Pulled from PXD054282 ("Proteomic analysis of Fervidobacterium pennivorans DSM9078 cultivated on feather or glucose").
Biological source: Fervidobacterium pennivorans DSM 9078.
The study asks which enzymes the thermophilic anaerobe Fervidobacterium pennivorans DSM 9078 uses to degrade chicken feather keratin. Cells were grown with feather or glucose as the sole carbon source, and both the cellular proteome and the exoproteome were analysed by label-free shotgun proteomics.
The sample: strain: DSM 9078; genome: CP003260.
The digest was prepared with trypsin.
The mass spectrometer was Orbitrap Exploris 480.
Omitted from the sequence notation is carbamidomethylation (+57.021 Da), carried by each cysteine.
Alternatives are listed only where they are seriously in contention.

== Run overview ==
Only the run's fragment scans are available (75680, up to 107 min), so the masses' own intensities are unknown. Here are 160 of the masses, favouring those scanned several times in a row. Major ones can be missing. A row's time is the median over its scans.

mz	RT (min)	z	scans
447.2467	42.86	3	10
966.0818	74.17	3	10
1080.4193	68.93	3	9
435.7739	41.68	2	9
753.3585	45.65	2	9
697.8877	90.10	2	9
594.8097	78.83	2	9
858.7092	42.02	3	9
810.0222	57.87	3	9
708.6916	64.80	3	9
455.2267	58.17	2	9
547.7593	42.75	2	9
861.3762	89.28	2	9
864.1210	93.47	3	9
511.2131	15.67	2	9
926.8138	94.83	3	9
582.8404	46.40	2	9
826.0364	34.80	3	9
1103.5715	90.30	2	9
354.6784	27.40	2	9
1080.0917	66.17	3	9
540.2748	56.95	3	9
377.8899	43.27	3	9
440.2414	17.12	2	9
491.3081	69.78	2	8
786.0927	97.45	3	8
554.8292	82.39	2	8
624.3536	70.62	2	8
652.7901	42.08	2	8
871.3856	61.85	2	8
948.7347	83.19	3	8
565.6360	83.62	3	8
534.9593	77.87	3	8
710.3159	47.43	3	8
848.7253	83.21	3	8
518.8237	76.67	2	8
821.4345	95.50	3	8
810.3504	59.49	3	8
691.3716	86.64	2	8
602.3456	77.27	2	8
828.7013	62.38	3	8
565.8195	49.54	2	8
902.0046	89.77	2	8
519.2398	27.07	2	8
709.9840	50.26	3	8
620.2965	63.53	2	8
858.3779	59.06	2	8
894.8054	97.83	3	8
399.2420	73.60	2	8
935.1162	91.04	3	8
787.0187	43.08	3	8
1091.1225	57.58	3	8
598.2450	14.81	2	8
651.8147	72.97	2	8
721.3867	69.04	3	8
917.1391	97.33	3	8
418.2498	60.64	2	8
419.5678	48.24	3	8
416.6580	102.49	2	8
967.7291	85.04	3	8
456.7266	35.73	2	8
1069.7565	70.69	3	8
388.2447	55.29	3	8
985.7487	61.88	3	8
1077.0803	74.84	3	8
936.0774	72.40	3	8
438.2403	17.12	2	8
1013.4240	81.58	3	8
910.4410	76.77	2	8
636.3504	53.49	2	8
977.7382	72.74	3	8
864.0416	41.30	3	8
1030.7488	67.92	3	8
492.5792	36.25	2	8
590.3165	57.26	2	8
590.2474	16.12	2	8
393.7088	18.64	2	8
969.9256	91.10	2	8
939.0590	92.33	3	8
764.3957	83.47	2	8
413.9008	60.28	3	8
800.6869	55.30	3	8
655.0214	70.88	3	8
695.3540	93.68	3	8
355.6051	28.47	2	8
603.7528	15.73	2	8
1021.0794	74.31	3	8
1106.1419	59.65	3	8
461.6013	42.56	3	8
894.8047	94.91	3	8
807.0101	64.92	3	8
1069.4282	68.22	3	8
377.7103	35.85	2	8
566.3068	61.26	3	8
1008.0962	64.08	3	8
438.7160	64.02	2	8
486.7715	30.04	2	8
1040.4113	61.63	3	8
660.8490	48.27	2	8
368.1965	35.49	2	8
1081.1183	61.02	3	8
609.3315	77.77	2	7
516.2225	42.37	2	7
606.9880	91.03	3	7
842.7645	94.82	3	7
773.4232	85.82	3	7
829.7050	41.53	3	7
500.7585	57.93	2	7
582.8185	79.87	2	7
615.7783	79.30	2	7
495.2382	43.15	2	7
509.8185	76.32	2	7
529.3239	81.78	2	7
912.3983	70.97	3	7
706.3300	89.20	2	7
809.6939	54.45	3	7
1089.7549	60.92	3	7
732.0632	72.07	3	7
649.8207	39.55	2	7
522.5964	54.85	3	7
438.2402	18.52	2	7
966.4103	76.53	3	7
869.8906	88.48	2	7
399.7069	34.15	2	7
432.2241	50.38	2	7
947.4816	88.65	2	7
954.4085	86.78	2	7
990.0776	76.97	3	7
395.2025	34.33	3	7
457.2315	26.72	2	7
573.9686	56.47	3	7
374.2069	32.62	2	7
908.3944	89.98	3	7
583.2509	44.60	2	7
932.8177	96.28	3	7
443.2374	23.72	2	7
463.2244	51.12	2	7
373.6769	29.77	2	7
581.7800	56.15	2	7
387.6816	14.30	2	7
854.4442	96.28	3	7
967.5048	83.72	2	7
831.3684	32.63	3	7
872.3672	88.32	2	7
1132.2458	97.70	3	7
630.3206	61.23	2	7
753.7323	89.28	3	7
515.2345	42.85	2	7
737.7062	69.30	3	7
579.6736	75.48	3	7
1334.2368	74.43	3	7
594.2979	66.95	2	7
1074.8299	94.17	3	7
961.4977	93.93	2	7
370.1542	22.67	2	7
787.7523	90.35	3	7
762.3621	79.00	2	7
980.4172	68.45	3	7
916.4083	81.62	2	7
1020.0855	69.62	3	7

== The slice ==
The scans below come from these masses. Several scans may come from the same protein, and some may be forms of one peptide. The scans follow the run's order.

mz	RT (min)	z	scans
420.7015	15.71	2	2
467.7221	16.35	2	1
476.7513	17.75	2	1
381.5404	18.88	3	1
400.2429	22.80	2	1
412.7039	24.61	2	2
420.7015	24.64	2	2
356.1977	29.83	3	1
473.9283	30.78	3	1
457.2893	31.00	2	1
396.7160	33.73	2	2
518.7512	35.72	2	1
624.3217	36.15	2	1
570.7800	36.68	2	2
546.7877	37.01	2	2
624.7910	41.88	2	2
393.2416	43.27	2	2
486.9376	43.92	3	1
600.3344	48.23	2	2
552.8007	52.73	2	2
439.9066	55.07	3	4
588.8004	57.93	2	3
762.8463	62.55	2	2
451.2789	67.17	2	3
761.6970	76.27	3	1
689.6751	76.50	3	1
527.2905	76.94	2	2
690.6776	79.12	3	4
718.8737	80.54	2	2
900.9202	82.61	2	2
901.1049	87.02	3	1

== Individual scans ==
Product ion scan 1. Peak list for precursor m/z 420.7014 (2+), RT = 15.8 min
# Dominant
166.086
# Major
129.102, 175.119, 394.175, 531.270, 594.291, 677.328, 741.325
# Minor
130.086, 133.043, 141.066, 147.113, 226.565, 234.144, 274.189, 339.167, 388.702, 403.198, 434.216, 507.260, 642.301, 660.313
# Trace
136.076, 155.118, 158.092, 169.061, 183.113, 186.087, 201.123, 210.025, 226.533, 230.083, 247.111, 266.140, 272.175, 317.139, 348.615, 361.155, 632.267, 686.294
Best hit: VM[Oxidation]SLCSK [very strong]
Protein: Succinyl-CoA synthetase, beta subunit (Ferpe_0305, H9UAA3)
Peaks accounted for: y1 (147.113), y2 (234.144), y3 (394.175), y4 (507.260), y5 (594.291), y6 (741.325), b2 (247.111), y1-H2O (129.102), y1-NH3 (130.086), y6-CH4SO (677.328), b2-CH4SO (183.113), p-CH4SO 2+ (388.702), internal-SLC (361.155), Imm-C(cam) (133.043)

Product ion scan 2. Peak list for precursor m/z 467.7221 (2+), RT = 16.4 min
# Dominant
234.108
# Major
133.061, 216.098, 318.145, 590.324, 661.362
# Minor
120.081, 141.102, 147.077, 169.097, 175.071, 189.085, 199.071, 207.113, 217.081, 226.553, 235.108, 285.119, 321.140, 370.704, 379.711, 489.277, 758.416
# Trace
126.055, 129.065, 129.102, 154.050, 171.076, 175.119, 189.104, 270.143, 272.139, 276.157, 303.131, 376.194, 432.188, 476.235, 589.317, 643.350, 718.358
Best hit: SEELAEEK [moderate]
Protein: Succinyl-CoA synthetase, beta subunit (Ferpe_0305, H9UAA3), if the peptide is right
Peaks accounted for: y2 (276.157), y4 (476.235), y5 (589.317), y6 (718.358), b2 (217.081), y1-H2O (129.102), b2-H2O (199.071), a2 (189.085)

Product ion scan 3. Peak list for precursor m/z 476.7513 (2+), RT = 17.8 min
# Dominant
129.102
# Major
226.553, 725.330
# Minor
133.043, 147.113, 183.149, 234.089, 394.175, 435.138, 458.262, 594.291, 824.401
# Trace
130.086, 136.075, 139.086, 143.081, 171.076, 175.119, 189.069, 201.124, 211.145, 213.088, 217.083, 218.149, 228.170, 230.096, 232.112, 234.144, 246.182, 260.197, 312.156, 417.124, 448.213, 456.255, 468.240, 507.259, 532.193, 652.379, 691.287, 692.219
Against scan 1, the neutral mass is about 112.10 Da heavier. Shared peaks include scan 1's y1, y2, y3, y4 and y5.
Best hit: KVMSLCSK [very strong]
Protein: Succinyl-CoA synthetase, beta subunit (Ferpe_0305, H9UAA3)
Peaks accounted for: y1 (147.113), y2 (234.144), y3 (394.175), y4 (507.259), y5 (594.291), y6 (725.330), y7 (824.401), b2 (228.170), y1-H2O (129.102), y1-NH3 (130.086), b2-NH3 (211.145), p-NH3 2+ (468.240), Imm-C(cam) (133.043)

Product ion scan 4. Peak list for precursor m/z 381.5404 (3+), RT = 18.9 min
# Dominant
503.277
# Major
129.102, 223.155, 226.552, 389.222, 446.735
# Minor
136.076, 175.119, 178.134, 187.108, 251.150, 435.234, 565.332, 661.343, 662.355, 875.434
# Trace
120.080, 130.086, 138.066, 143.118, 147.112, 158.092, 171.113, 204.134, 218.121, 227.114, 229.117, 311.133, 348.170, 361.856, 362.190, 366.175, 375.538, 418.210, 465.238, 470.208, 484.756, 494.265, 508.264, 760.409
Best hit: HIDVSRPYR [very strong]
Protein: Response regulator with CheY-like receiver domain and winged-helix DNA-binding domain (Ferpe_0988, H9UC55)
Peaks accounted for: y1 (175.119), y3 (435.234), y3 2+ (218.121), y6 2+ (389.222), y7 2+ (446.735), y8 2+ (503.277), b2 (251.150), b3 (366.175), y1-NH3 (158.092), y3-NH3 (418.210), y5-NH3 (661.343), y6-NH3 (760.409), y7-NH3 (875.434), b3-H2O (348.170), a2 (223.155), p-H2O 3+ (375.538), internal-VS (187.108), internal-ID (229.117), Imm-Y (136.076)

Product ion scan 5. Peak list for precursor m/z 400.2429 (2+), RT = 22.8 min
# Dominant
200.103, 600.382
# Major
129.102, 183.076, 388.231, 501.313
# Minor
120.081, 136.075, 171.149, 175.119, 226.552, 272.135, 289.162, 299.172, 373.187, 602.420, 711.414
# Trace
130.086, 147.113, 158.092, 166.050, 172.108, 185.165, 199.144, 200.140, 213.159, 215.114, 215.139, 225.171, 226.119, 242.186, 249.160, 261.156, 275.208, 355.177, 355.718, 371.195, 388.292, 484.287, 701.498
Best hit: AQVLVGGR [very strong]
Protein: Succinyl-CoA synthetase, beta subunit (Ferpe_0305, H9UAA3)
Peaks accounted for: y1 (175.119), y3 (289.162), y4 (388.231), y5 (501.313), y6 (600.382), b2 (200.103), b3 (299.172), y1-NH3 (158.092), y2-NH3 (215.114), y3-NH3 (272.135), y5-NH3 (484.287), y7-NH3 (711.414), b2-NH3 (183.076), a2 (172.108), internal-VL-CO (185.165), internal-VL (213.159)

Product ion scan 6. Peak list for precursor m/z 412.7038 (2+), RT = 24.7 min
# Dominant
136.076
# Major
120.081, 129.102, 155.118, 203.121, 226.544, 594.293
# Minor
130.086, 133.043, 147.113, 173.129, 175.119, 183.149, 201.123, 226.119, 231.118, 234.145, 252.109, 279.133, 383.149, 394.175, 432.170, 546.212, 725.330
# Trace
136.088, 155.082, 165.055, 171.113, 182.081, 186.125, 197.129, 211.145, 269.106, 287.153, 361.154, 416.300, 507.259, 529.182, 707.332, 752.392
Compared with scan 1, the neutral mass is about 16.00 Da lighter. Recurring here: that scan's y1, y2, y3, y4 and y5. Moved by the same mass: scan 1's b2 to 231.118, y6 to 725.330.
Best hit: VMSLCSK [very strong]
Protein: Succinyl-CoA synthetase, beta subunit (Ferpe_0305, H9UAA3)
Peaks accounted for: y1 (147.113), y2 (234.145), y3 (394.175), y4 (507.259), y5 (594.293), y6 (725.330), b2 (231.118), y1-H2O (129.102), y1-NH3 (130.086), a2 (203.121), internal-SLC (361.154), Imm-C(cam) (133.043)

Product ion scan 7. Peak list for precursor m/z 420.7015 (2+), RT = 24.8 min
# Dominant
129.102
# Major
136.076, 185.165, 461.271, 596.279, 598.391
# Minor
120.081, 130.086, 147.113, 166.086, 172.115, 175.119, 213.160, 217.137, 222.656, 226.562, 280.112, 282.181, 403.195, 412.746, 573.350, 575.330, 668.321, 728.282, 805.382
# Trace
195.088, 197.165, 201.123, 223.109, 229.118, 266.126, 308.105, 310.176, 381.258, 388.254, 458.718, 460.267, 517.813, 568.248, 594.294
Best hit: VM[Oxidation]SLCSK [strong]
Protein: Succinyl-CoA synthetase, beta subunit (Ferpe_0305, H9UAA3)
Peaks accounted for: y1 (147.113), y5 (594.294), y1-H2O (129.102), y1-NH3 (130.086)

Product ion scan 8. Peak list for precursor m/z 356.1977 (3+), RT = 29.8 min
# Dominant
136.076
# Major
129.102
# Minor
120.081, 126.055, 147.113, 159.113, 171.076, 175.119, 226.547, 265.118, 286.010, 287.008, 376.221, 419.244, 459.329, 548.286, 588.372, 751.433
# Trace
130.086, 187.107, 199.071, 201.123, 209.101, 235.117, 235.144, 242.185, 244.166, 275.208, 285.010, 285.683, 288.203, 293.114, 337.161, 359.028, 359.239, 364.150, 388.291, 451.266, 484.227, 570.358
Best hit: ESVYEALKK [very strong]
Protein: Succinyl-CoA synthetase, beta subunit (Ferpe_0305, H9UAA3)
Peaks accounted for: y1 (147.113), y2 (275.208), y3 (388.291), y4 (459.329), y5 (588.372), y6 (751.433), y6 2+ (376.221), y1-H2O (129.102), y1-NH3 (130.086), y5-H2O (570.358), y5-H2O 2+ (285.683), b2-H2O (199.071), internal-SV-CO (159.113), internal-SV (187.107), internal-LK (242.185), internal-YE-CO (265.118), internal-YE (293.114), internal-YEA (364.150), Imm-Y (136.076)

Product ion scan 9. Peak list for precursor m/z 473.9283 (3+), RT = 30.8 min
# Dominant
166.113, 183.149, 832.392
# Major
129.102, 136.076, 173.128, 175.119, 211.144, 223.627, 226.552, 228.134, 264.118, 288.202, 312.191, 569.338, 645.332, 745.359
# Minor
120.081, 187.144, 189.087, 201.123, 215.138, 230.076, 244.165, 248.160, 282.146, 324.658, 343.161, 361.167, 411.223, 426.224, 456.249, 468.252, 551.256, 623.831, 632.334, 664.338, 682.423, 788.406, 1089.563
Best hit: IGRLEIYEDRR [very strong]
Protein: Response regulator with CheY-like receiver domain and winged-helix DNA-binding domain (Ferpe_0988, H9UC55)
Peaks accounted for: y1 (175.119), y2 2+ (166.113), y3 2+ (223.627), y6 2+ (426.224), b5 (569.338), b6 (682.423), b9 (1089.563), y5-NH3 2+ (361.167), y10-NH3 2+ (645.332), p-NH3 3+ (468.252), Imm-Y (136.076)

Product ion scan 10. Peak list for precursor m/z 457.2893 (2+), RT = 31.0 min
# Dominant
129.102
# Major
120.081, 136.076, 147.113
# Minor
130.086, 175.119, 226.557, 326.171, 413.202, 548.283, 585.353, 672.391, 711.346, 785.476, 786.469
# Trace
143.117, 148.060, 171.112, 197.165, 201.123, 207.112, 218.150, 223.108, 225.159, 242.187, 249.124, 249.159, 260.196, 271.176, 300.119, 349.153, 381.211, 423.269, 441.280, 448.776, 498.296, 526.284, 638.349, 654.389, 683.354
Best hit: KLSPDLIK [very strong]
Protein: Response regulator with CheY-like receiver domain and winged-helix DNA-binding domain (Ferpe_0988, H9UC55)
Peaks accounted for: y1 (147.113), y2 (260.196), y6 (672.391), y7 (785.476), b2 (242.187), y1-H2O (129.102), y1-NH3 (130.086), b2-NH3 (225.159), p-NH3 2+ (448.776), internal-SPD (300.119), internal-PDL (326.171), internal-LSPD (413.202)

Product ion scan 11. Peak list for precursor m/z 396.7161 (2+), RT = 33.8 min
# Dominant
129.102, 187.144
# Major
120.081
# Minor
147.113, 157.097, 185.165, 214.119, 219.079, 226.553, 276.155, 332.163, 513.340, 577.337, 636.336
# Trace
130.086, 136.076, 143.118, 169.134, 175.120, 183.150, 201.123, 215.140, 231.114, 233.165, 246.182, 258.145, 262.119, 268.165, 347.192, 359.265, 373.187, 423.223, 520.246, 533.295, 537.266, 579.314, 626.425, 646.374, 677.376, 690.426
Best hit: GVVNFKE [strong]
Protein: Succinyl-CoA synthetase, beta subunit (Ferpe_0305, H9UAA3)
Peaks accounted for: y2 (276.155), y3 (423.223), y4 (537.266), y5 (636.336), b2 (157.097), y2-H2O (258.145), a2 (129.102), Imm-F (120.081)

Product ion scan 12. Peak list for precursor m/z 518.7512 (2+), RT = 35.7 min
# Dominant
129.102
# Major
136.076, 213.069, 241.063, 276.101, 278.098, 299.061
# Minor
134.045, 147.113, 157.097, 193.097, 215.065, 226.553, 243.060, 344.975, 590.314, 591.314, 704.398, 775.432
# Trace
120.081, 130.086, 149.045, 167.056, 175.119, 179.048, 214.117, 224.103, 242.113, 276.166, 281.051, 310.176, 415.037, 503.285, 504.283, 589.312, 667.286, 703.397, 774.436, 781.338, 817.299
Against scan 11, the neutral mass is about 244.07 Da heavier. The peaks in common include that scan's b2. Shifted by that mass: scan 11's y3 to 667.286 (y5 here), y4 to 781.338 (y6 here).
Best hit: GVVNFKEED [moderate]
Protein: Succinyl-CoA synthetase, beta subunit (Ferpe_0305, H9UAA3), if the peptide is right
Peaks accounted for: y1 (134.045), y5 (667.286), y6 (781.338), b2 (157.097), a2 (129.102), Imm-F (120.081)

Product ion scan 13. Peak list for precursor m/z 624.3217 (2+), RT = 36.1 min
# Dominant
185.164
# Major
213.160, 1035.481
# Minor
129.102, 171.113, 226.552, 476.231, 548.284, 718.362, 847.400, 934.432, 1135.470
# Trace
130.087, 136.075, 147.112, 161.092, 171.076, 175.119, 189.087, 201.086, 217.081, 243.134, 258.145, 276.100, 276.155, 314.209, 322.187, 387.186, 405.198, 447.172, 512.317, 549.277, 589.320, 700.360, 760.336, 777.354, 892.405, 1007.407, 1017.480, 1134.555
Best hit: LVTSEELAEEK [very strong]
Protein: Succinyl-CoA synthetase, beta subunit (Ferpe_0305, H9UAA3)
Peaks accounted for: y1 (147.112), y2 (276.155), y3 (405.198), y4 (476.231), y5 (589.320), y6 (718.362), y7 (847.400), y8 (934.432), y9 (1035.481), y10 (1134.555), b2 (213.160), b3 (314.209), y1-H2O (129.102), y1-NH3 (130.087), y2-H2O (258.145), y3-H2O (387.186), y6-H2O (700.360), y9-H2O (1017.480), a2 (185.164), internal-TS-CO (161.092), internal-TS-H2O (171.076), internal-TS (189.087), internal-AE (201.086), internal-SE (217.081), internal-EL (243.134), internal-TSEE (447.172)

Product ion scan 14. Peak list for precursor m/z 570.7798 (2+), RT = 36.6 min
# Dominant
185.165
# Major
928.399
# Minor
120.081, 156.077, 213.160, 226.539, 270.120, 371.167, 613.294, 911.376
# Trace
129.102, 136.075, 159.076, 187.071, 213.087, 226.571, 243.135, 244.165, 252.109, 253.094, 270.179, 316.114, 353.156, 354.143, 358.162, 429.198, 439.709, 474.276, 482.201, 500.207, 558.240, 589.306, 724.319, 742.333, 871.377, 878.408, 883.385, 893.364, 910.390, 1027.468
Best hit: LVGEELETNH [very strong]
Protein: Response regulator with CheY-like receiver domain and winged-helix DNA-binding domain (Ferpe_0988, H9UC55)
Peaks accounted for: y1 (156.077), y2 (270.120), y3 (371.167), y4 (500.207), y5 (613.294), y6 (742.333), y7 (871.377), y8 (928.399), y9 (1027.468), b2 (213.160), b3 (270.179), y2-H2O (252.109), y2-NH3 (253.094), y3-H2O (353.156), y3-NH3 (354.143), y4-H2O (482.201), y6-H2O (724.319), y8-H2O (910.390), y8-NH3 (911.376), a2 (185.165), internal-GE-CO (159.076), internal-GE (187.071), internal-EL (243.135), internal-GEE (316.114), internal-GEEL (429.198)

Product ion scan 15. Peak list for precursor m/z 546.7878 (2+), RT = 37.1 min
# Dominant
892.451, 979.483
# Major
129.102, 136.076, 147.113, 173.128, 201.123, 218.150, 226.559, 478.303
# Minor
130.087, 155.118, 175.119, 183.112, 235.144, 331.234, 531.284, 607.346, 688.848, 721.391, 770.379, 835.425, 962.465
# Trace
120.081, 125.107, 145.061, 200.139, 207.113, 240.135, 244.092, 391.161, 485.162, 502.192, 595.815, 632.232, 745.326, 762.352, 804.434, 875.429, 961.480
Best hit: LSGNNEFLAK [very strong]
Protein: Succinyl-CoA synthetase, beta subunit (Ferpe_0305, H9UAA3)
Peaks accounted for: y1 (147.113), y2 (218.150), y3 (331.234), y4 (478.303), y5 (607.346), y6 (721.391), y7 (835.425), y8 (892.451), y9 (979.483), b2 (201.123), b8 (875.429), y1-H2O (129.102), y1-NH3 (130.087), y2-H2O (200.139), y9-H2O (961.480), y9-NH3 (962.465), b2-H2O (183.112), b3-H2O (240.135), a2 (173.128), internal-SG (145.061), internal-NE (244.092), internal-NEF (391.161), Imm-F (120.081)

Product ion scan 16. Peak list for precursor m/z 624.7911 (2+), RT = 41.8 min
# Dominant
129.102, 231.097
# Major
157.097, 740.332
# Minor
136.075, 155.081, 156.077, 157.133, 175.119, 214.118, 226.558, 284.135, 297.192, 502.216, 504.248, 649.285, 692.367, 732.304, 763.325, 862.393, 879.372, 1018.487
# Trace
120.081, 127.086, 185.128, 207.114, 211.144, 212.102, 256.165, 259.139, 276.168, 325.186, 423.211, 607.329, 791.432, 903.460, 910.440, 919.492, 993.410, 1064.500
Compared with scan 11, the neutral mass is about 456.15 Da heavier. Recurring here: scan 11's b2. Shifted by that mass: scan 11's y2 to 732.304 (y6 here), y3 to 879.372 (y7 here), y4 to 993.410 (y8 here).
Best hit: GVVNFKEEDPD [very strong]
Protein: Succinyl-CoA synthetase, beta subunit (Ferpe_0305, H9UAA3)
Peaks accounted for: y2 (231.097), y6 (732.304), y7 (879.372), y8 (993.410), b2 (157.097), b3 (256.165), b8 (903.460), b9 (1018.487), a2 (129.102), internal-VN (214.118), internal-FK (276.168), internal-KEED (502.216), Imm-F (120.081)

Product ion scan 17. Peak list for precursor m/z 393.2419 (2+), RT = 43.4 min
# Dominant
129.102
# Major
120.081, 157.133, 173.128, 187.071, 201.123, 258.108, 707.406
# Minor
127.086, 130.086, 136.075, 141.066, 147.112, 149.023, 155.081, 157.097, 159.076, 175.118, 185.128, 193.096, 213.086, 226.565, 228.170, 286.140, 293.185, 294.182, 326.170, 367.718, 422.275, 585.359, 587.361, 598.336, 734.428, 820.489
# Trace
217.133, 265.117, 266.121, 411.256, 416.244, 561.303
Best hit: LSPDLIK [moderate]
Protein: Response regulator with CheY-like receiver domain and winged-helix DNA-binding domain (Ferpe_0988, H9UC55), if the peptide is right
Peaks accounted for: y1 (147.112), y5 (585.359), y5 2+ (293.185), b2 (201.123), y1-H2O (129.102), y1-NH3 (130.086), a2 (173.128)
Probable co-eluting peptide: VGEALGEVKFK, 3+, precursor 392.89. Ions: b2 (157.097), b3 (286.140), y2 (294.182), y3 (422.275), y6 (707.406), y7 (820.489)

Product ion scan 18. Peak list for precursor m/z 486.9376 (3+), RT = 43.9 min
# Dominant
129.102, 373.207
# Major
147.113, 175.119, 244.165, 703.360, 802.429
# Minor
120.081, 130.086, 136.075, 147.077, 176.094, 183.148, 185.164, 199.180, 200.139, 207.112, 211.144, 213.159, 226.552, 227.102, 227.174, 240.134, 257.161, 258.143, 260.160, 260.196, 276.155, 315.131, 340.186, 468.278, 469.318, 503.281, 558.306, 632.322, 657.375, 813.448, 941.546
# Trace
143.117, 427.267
Best hit: MKAGGIVVAENLEK [very strong]
Protein: Succinyl-CoA synthetase, beta subunit (Ferpe_0305, H9UAA3)
Peaks accounted for: y1 (147.113), y2 (276.155), y4 (503.281), y5 (632.322), y6 (703.360), y7 (802.429), b6 (558.306), b7 (657.375), y1-H2O (129.102), y1-NH3 (130.086), y2-H2O (258.143), internal-KAG (257.161), internal-AEN (315.131)

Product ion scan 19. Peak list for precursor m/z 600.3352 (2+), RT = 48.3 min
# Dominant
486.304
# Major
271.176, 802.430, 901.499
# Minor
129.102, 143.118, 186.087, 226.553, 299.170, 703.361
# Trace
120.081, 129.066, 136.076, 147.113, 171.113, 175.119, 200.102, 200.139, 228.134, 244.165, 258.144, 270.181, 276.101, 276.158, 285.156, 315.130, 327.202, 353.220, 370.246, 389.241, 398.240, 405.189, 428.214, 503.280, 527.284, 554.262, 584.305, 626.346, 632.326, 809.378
Against scan 18, this peptide measures about 259.14 Da lighter. Shared peaks include that scan's y1, y2, y4, y5, y6 and y7. Moved by the same mass: that scan's b6 to 299.170 (b4 here), b7 to 398.240 (b5 here).
Best hit: AGGIVVAENLEK [very strong]
Protein: Succinyl-CoA synthetase, beta subunit (Ferpe_0305, H9UAA3)
Peaks accounted for: y1 (147.113), y2 (276.158), y3 (389.241), y4 (503.280), y5 (632.326), y6 (703.361), y7 (802.430), y8 (901.499), b2 (129.066), b3 (186.087), b4 (299.170), b5 (398.240), y1-H2O (129.102), y2-H2O (258.144), a4 (271.176), a5 (370.246), internal-GGI (228.134), internal-GIV (270.181), internal-AEN (315.130), internal-GGIV (327.202), internal-AENL (428.214)

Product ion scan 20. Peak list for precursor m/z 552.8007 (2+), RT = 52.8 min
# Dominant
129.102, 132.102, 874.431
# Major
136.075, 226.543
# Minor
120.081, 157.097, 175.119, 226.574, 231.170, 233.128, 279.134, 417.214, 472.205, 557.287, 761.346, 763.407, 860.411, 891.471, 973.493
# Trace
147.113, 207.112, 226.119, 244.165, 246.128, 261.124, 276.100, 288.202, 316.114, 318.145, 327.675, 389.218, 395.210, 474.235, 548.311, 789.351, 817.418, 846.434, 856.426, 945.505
Best hit: IKGEEPYGVL [very strong]
Protein: Succinyl-CoA synthetase, beta subunit (Ferpe_0305, H9UAA3)
Peaks accounted for: y1 (132.102), y2 (231.170), y5 (548.311), b5 (557.287), b6 2+ (327.675), b7 (817.418), b8 (874.431), b9 (973.493), b8-H2O (856.426), a8 (846.434), a9 (945.505), internal-GEE (316.114), internal-PYG (318.145), internal-PYGV (417.214), Imm-Y (136.075)

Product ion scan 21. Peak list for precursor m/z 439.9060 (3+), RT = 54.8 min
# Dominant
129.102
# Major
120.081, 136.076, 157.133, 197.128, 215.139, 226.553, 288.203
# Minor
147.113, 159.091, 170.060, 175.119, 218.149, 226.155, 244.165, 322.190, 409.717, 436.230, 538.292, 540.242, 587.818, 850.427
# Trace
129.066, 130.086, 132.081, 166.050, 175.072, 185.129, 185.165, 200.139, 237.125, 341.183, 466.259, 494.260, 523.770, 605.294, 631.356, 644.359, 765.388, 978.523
Best hit: ELPKDLQEFAK [very strong]
Protein: Succinyl-CoA synthetase, beta subunit (Ferpe_0305, H9UAA3)
Peaks accounted for: y1 (147.113), y2 (218.149), y4 (494.260), y7 (850.427), y8 (978.523), y9 2+ (538.292), y1-H2O (129.102), y1-NH3 (130.086), y2-H2O (200.139), y5-NH3 (605.294), a2 (215.139), internal-PKD (341.183), Imm-F (120.081)

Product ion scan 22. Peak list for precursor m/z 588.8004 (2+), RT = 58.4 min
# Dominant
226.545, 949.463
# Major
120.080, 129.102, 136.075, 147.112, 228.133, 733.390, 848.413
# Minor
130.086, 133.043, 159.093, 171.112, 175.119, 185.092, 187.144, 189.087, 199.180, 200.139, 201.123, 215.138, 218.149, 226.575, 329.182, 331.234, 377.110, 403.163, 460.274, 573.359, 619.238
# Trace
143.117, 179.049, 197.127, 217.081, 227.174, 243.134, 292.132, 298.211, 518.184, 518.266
Best hit: GGITDCLEIAK [very strong]
Protein: Succinyl-CoA synthetase, beta subunit (Ferpe_0305, H9UAA3)
Peaks accounted for: y1 (147.112), y2 (218.149), y3 (331.234), y4 (460.274), y5 (573.359), y6 (733.390), y7 (848.413), y8 (949.463), b3 (228.133), b4 (329.182), y1-H2O (129.102), y1-NH3 (130.086), y2-NH3 (201.123), a3 (200.139), internal-GI-CO (143.117), internal-GI (171.112), internal-IT-CO (187.144), internal-TD-CO (189.087), internal-IT-H2O (197.127), internal-IT (215.138), internal-TD (217.081), internal-LE (243.134), internal-TDC (377.110), internal-CLE (403.163), Imm-C(cam) (133.043)

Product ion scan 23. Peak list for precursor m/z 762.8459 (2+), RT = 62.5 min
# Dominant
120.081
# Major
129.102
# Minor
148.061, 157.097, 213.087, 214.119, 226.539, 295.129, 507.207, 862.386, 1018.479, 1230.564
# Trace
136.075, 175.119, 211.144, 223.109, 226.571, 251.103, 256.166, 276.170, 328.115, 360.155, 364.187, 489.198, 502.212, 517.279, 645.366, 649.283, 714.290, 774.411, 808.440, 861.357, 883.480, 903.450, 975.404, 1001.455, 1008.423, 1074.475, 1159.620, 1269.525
Against scan 16, the neutral mass is about 276.11 Da heavier. The peaks in common include scan 16's b2, b3, b8 and b9. Moved by the same mass: that scan's y2 to 507.207 (y4 here), y6 to 1008.423 (y8 here), y8 to 1269.525 (y10 here).
Best hit: GVVNFKEEDPDFE [very strong]
Protein: Succinyl-CoA synthetase, beta subunit (Ferpe_0305, H9UAA3)
Peaks accounted for: y1 (148.061), y2 (295.129), y4 (507.207), y8 (1008.423), y10 (1269.525), b2 (157.097), b3 (256.166), b5 (517.279), b6 (645.366), b7 (774.411), b8 (903.450), b9 (1018.479), b11 (1230.564), y4-H2O (489.198), b9-NH3 (1001.455), a2 (129.102), internal-DP (213.087), internal-VN (214.119), internal-FK (276.170), internal-DPD (328.115), internal-PDF (360.155), internal-KEED (502.212), Imm-F (120.081)

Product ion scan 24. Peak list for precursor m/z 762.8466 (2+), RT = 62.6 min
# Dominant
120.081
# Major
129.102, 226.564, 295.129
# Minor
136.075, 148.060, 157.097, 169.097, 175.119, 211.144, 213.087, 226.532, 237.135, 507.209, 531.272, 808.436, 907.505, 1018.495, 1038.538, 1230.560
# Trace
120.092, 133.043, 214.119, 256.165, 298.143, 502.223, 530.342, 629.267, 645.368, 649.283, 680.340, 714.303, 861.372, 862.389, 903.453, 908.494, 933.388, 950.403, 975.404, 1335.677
The same precursor as scan 23 and at about the same time. Recurring here: that scan's b3, b6, b8, b9, b11, y1, y2 and y4.
Best hit: GVVNFKEEDPDFE [very strong]
Protein: Succinyl-CoA synthetase, beta subunit (Ferpe_0305, H9UAA3)
Peaks accounted for: y1 (148.060), y2 (295.129), y4 (507.209), b2 (157.097), b3 (256.165), b6 (645.368), b8 (903.453), b9 (1018.495), b11 (1230.560), a2 (129.102), internal-DP (213.087), internal-VN (214.119), Imm-F (120.081)

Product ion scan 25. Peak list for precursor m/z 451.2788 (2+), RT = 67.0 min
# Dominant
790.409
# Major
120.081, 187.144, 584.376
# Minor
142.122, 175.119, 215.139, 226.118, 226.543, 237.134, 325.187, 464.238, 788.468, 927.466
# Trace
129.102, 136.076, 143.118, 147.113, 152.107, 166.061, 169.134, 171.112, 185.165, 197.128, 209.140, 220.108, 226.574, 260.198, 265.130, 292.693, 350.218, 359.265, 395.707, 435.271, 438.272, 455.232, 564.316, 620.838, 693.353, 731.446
Best hit: LGFPQVLK [very strong]
Protein: Succinyl-CoA synthetase, beta subunit (Ferpe_0305, H9UAA3)
Peaks accounted for: y1 (147.113), y2 (260.198), y3 (359.265), y5 (584.376), y5 2+ (292.693), y6 (731.446), y7 (788.468), b2 (171.112), y1-H2O (129.102), a2 (143.118), internal-PQV (325.187), internal-PQVL (438.272), Imm-F (120.081)
Probable co-eluting peptide: LTIVHPEEFLR, 3+, precursor 451.92. Ions: y1 (175.119), b2 (215.139), y3 (435.271), y4 (564.316), y5 (693.353), y6 (790.409), y7 (927.466)

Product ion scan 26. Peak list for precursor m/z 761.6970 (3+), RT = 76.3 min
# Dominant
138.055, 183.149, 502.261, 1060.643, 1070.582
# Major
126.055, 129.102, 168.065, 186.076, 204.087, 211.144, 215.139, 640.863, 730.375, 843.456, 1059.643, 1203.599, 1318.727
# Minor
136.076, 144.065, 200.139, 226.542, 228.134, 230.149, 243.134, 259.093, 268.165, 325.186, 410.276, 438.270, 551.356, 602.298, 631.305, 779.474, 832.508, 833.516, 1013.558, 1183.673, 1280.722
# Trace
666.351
Best hit: ESGADDYLTKPFDNEELLAR [weak]
Protein: Response regulator with CheY-like receiver domain and winged-helix DNA-binding domain (Ferpe_0988, H9UC55), if the peptide is right
Peaks accounted for: y10 (1203.599), y10 2+ (602.298), y11 2+ (666.351), Imm-Y (136.076)

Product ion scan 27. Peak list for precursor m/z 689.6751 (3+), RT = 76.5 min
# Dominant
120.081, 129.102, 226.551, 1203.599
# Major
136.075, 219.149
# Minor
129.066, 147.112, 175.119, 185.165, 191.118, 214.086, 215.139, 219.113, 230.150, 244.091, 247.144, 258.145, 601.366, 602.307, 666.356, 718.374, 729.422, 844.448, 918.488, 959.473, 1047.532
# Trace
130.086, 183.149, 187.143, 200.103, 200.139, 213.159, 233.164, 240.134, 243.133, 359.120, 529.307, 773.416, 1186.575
Best hit: GADDYLTKPFDNEELLAR [very strong]
Protein: Response regulator with CheY-like receiver domain and winged-helix DNA-binding domain (Ferpe_0988, H9UC55)
Peaks accounted for: y1 (175.119), y5 (601.366), y7 (844.448), y8 (959.473), y10 (1203.599), y10 2+ (602.307), y11 2+ (666.356), y13 2+ (773.416), b2 (129.066), b3 (244.091), b4 (359.120), y10-NH3 (1186.575), internal-LT-CO (187.143), internal-LT (215.139), internal-TK (230.150), internal-EL (243.133), Imm-F (120.081), Imm-Y (136.075)

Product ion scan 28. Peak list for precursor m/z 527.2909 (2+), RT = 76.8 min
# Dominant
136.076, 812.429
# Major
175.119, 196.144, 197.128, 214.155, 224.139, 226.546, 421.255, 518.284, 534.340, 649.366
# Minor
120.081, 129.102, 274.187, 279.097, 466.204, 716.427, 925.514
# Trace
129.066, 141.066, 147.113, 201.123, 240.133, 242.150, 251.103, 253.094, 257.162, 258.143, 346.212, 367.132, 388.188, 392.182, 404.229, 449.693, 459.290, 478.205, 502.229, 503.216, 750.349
Best hit: QLYDIFVR [very strong]
Protein: Succinyl-CoA synthetase, beta subunit (Ferpe_0305, H9UAA3)
Peaks accounted for: y1 (175.119), y2 (274.187), y3 (421.255), y4 (534.340), y5 (649.366), y6 (812.429), y7 (925.514), b2 (242.150), y2-NH3 (257.162), y3-NH3 (404.229), b2-H2O (224.139), b3-NH3 (388.188), b4-H2O (502.229), b4-NH3 (503.216), a2 (214.155), p-H2O 2+ (518.284), internal-YD-CO (251.103), internal-YD (279.097), internal-LYD (392.182), Imm-F (120.081), Imm-Y (136.076)

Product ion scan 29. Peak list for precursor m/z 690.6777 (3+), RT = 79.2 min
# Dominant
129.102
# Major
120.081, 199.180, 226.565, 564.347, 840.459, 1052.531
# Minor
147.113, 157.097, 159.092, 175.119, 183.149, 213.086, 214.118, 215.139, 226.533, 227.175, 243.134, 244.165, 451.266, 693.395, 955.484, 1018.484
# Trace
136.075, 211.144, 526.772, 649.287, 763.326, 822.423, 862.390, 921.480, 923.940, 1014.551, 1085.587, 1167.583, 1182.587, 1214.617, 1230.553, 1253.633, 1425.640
Compared with scan 24, this peptide measures about 545.33 Da heavier. Shared peaks include that scan's b2, b9 and b11. Moved by the same mass: that scan's y1 to 693.395 (y5 here), y2 to 840.459 (y6 here), y4 to 1052.531 (y8 here).
Best hit: GVVNFKEEDPDFEIYIR [very strong]
Protein: Succinyl-CoA synthetase, beta subunit (Ferpe_0305, H9UAA3)
Peaks accounted for: y1 (175.119), y3 (451.266), y4 (564.347), y5 (693.395), y6 (840.459), y7 (955.484), y8 (1052.531), y8 2+ (526.772), y9 (1167.583), y11 (1425.640), b2 (157.097), b9 (1018.484), b11 (1230.553), a2 (129.102), internal-DP (213.086), internal-VN (214.118), internal-EI-CO (215.139), internal-EI (243.134), Imm-F (120.081), Imm-Y (136.075)

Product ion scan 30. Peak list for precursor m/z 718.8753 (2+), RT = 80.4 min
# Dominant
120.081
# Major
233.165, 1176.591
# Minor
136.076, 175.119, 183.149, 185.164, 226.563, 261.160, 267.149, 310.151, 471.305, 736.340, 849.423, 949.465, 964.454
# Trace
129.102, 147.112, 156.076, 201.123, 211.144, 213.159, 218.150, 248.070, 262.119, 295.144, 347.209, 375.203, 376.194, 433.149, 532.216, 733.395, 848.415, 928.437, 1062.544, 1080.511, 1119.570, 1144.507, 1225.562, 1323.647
Relative to scan 22, the neutral mass is about 260.15 Da heavier. Shared peaks include that scan's y1, y2, y6, y7 and y8.
Best hit: IFGGITDCLEIAK [very strong]
Protein: Succinyl-CoA synthetase, beta subunit (Ferpe_0305, H9UAA3)
Peaks accounted for: y1 (147.112), y2 (218.150), y6 (733.395), y7 (848.415), y8 (949.465), y9 (1062.544), y10 (1119.570), y11 (1176.591), y12 (1323.647), b2 (261.160), b4 (375.203), y1-H2O (129.102), y2-NH3 (201.123), a2 (233.165), a4 (347.209), internal-FGG (262.119), Imm-F (120.081)

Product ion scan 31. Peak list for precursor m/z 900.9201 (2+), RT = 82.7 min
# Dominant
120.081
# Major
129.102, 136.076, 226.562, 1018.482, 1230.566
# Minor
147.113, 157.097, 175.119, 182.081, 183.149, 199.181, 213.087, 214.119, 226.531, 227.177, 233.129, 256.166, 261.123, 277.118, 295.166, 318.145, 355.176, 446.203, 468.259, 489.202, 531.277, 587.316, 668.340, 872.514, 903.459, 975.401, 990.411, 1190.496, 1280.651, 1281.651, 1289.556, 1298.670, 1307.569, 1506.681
Compared with scan 29, the neutral mass is about 269.19 Da lighter. Shared peaks include scan 29's b2, b9 and b11. Shifted by that mass: scan 29's y3 to 182.081 (y1 here), y4 to 295.166 (y2 here).
Best hit: GVVNFKEEDPDFEIY [very strong]
Protein: Succinyl-CoA synthetase, beta subunit (Ferpe_0305, H9UAA3)
Peaks accounted for: y1 (182.081), y2 (295.166), b2 (157.097), b3 (256.166), b8 (903.459), b9 (1018.482), b11 (1230.566), b13 (1506.681), a2 (129.102), internal-DP (213.087), internal-VN (214.119), internal-FE (277.118), internal-PDFE (489.202), Imm-F (120.081), Imm-Y (136.076)

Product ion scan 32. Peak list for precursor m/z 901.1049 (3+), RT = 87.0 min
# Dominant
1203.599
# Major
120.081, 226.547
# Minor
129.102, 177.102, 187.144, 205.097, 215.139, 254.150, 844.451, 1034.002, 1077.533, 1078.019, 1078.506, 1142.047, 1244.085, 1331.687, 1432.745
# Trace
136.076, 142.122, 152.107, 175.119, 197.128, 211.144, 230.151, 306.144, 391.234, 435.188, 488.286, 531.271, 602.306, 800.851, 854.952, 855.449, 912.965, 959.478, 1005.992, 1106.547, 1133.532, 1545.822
Against scan 27, the neutral mass is about 634.29 Da heavier. Recurring here: scan 27's y1, y7, y8, y10 and y10 2+.
Best hit: LTGFESGADDYLTKPFDNEELLAR [very strong]
Protein: Response regulator with CheY-like receiver domain and winged-helix DNA-binding domain (Ferpe_0988, H9UC55)
Peaks accounted for: y1 (175.119), y7 (844.451), y8 (959.478), y9 (1106.547), y10 (1203.599), y10 2+ (602.306), y11 (1331.687), y12 (1432.745), y13 (1545.822), y14 2+ (854.952), y18 2+ (1034.002), y20 2+ (1142.047), y22 2+ (1244.085), b2 (215.139), y20-NH3 2+ (1133.532), b2-H2O (197.128), b3-H2O (254.150), a2 (187.144), internal-GF-CO (177.102), internal-GF (205.097), internal-TK (230.151), internal-TGF (306.144), internal-TGFE (435.188), Imm-F (120.081), Imm-Y (136.076), y14 2+ isotope (855.449)

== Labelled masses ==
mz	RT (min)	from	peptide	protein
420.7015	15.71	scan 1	VM[Oxidation]SLCSK	Succinyl-CoA synthetase, beta subunit (H9UAA3)
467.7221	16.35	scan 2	SEELAEEK (uncertain)	Succinyl-CoA synthetase, beta subunit (H9UAA3), if the peptide is right
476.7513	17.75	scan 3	KVMSLCSK	Succinyl-CoA synthetase, beta subunit (H9UAA3)
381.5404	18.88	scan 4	HIDVSRPYR	Response regulator with CheY-like receiver domain and winged-helix DNA-binding domain (H9UC55)
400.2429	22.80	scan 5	AQVLVGGR	Succinyl-CoA synthetase, beta subunit (H9UAA3)
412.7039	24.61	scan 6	VMSLCSK	Succinyl-CoA synthetase, beta subunit (H9UAA3)
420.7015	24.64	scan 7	VM[Oxidation]SLCSK	Succinyl-CoA synthetase, beta subunit (H9UAA3)
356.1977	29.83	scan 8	ESVYEALKK	Succinyl-CoA synthetase, beta subunit (H9UAA3)
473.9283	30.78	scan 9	IGRLEIYEDRR	Response regulator with CheY-like receiver domain and winged-helix DNA-binding domain (H9UC55)
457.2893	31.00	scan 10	KLSPDLIK	Response regulator with CheY-like receiver domain and winged-helix DNA-binding domain (H9UC55)
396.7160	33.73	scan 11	GVVNFKE	Succinyl-CoA synthetase, beta subunit (H9UAA3)
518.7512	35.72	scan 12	GVVNFKEED (uncertain)	Succinyl-CoA synthetase, beta subunit (H9UAA3), if the peptide is right
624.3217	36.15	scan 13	LVTSEELAEEK	Succinyl-CoA synthetase, beta subunit (H9UAA3)
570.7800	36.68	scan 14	LVGEELETNH	Response regulator with CheY-like receiver domain and winged-helix DNA-binding domain (H9UC55)
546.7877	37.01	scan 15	LSGNNEFLAK	Succinyl-CoA synthetase, beta subunit (H9UAA3)
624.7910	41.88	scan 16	GVVNFKEEDPD	Succinyl-CoA synthetase, beta subunit (H9UAA3)
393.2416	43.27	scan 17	LSPDLIK (uncertain)	Response regulator with CheY-like receiver domain and winged-helix DNA-binding domain (H9UC55), if the peptide is right
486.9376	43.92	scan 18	MKAGGIVVAENLEK	Succinyl-CoA synthetase, beta subunit (H9UAA3)
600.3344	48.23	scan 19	AGGIVVAENLEK	Succinyl-CoA synthetase, beta subunit (H9UAA3)
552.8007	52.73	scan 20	IKGEEPYGVL	Succinyl-CoA synthetase, beta subunit (H9UAA3)
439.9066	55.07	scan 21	ELPKDLQEFAK	Succinyl-CoA synthetase, beta subunit (H9UAA3)
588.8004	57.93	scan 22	GGITDCLEIAK	Succinyl-CoA synthetase, beta subunit (H9UAA3)
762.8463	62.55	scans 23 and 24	GVVNFKEEDPDFE	Succinyl-CoA synthetase, beta subunit (H9UAA3)
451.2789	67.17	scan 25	LGFPQVLK	Succinyl-CoA synthetase, beta subunit (H9UAA3)
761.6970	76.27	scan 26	ESGADDYLTKPFDNEELLAR (uncertain)	Response regulator with CheY-like receiver domain and winged-helix DNA-binding domain (H9UC55), if the peptide is right
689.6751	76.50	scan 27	GADDYLTKPFDNEELLAR	Response regulator with CheY-like receiver domain and winged-helix DNA-binding domain (H9UC55)
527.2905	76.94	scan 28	QLYDIFVR	Succinyl-CoA synthetase, beta subunit (H9UAA3)
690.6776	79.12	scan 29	GVVNFKEEDPDFEIYIR	Succinyl-CoA synthetase, beta subunit (H9UAA3)
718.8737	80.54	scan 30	IFGGITDCLEIAK	Succinyl-CoA synthetase, beta subunit (H9UAA3)
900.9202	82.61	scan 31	GVVNFKEEDPDFEIY	Succinyl-CoA synthetase, beta subunit (H9UAA3)
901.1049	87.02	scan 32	LTGFESGADDYLTKPFDNEELLAR	Response regulator with CheY-like receiver domain and winged-helix DNA-binding domain (H9UC55)

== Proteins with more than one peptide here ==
- Scans 1, 3, 5, 6, 7, 8, 11, 13, 15, 16, 18, 19, 20, 21, 22, 23, 24, 25, 28, 29, 30 and 31: 19 peptides of Succinyl-CoA synthetase, beta subunit (Ferpe_0305, H9UAA3). These scans cover residues 24-34, 43-72, 85-94, 149-167, 260-275 and 280-319 of its 355 residues. Scans 2 and 12 may belong here too.
- Scans 4, 9, 10, 14, 27 and 32: 6 peptides of Response regulator with CheY-like receiver domain and winged-helix DNA-binding domain (Ferpe_0988, H9UC55). These scans cover residues 92-115, 124-143, 204-211 and 220-229 of its 229 residues. Scans 17 and 26 may belong here too.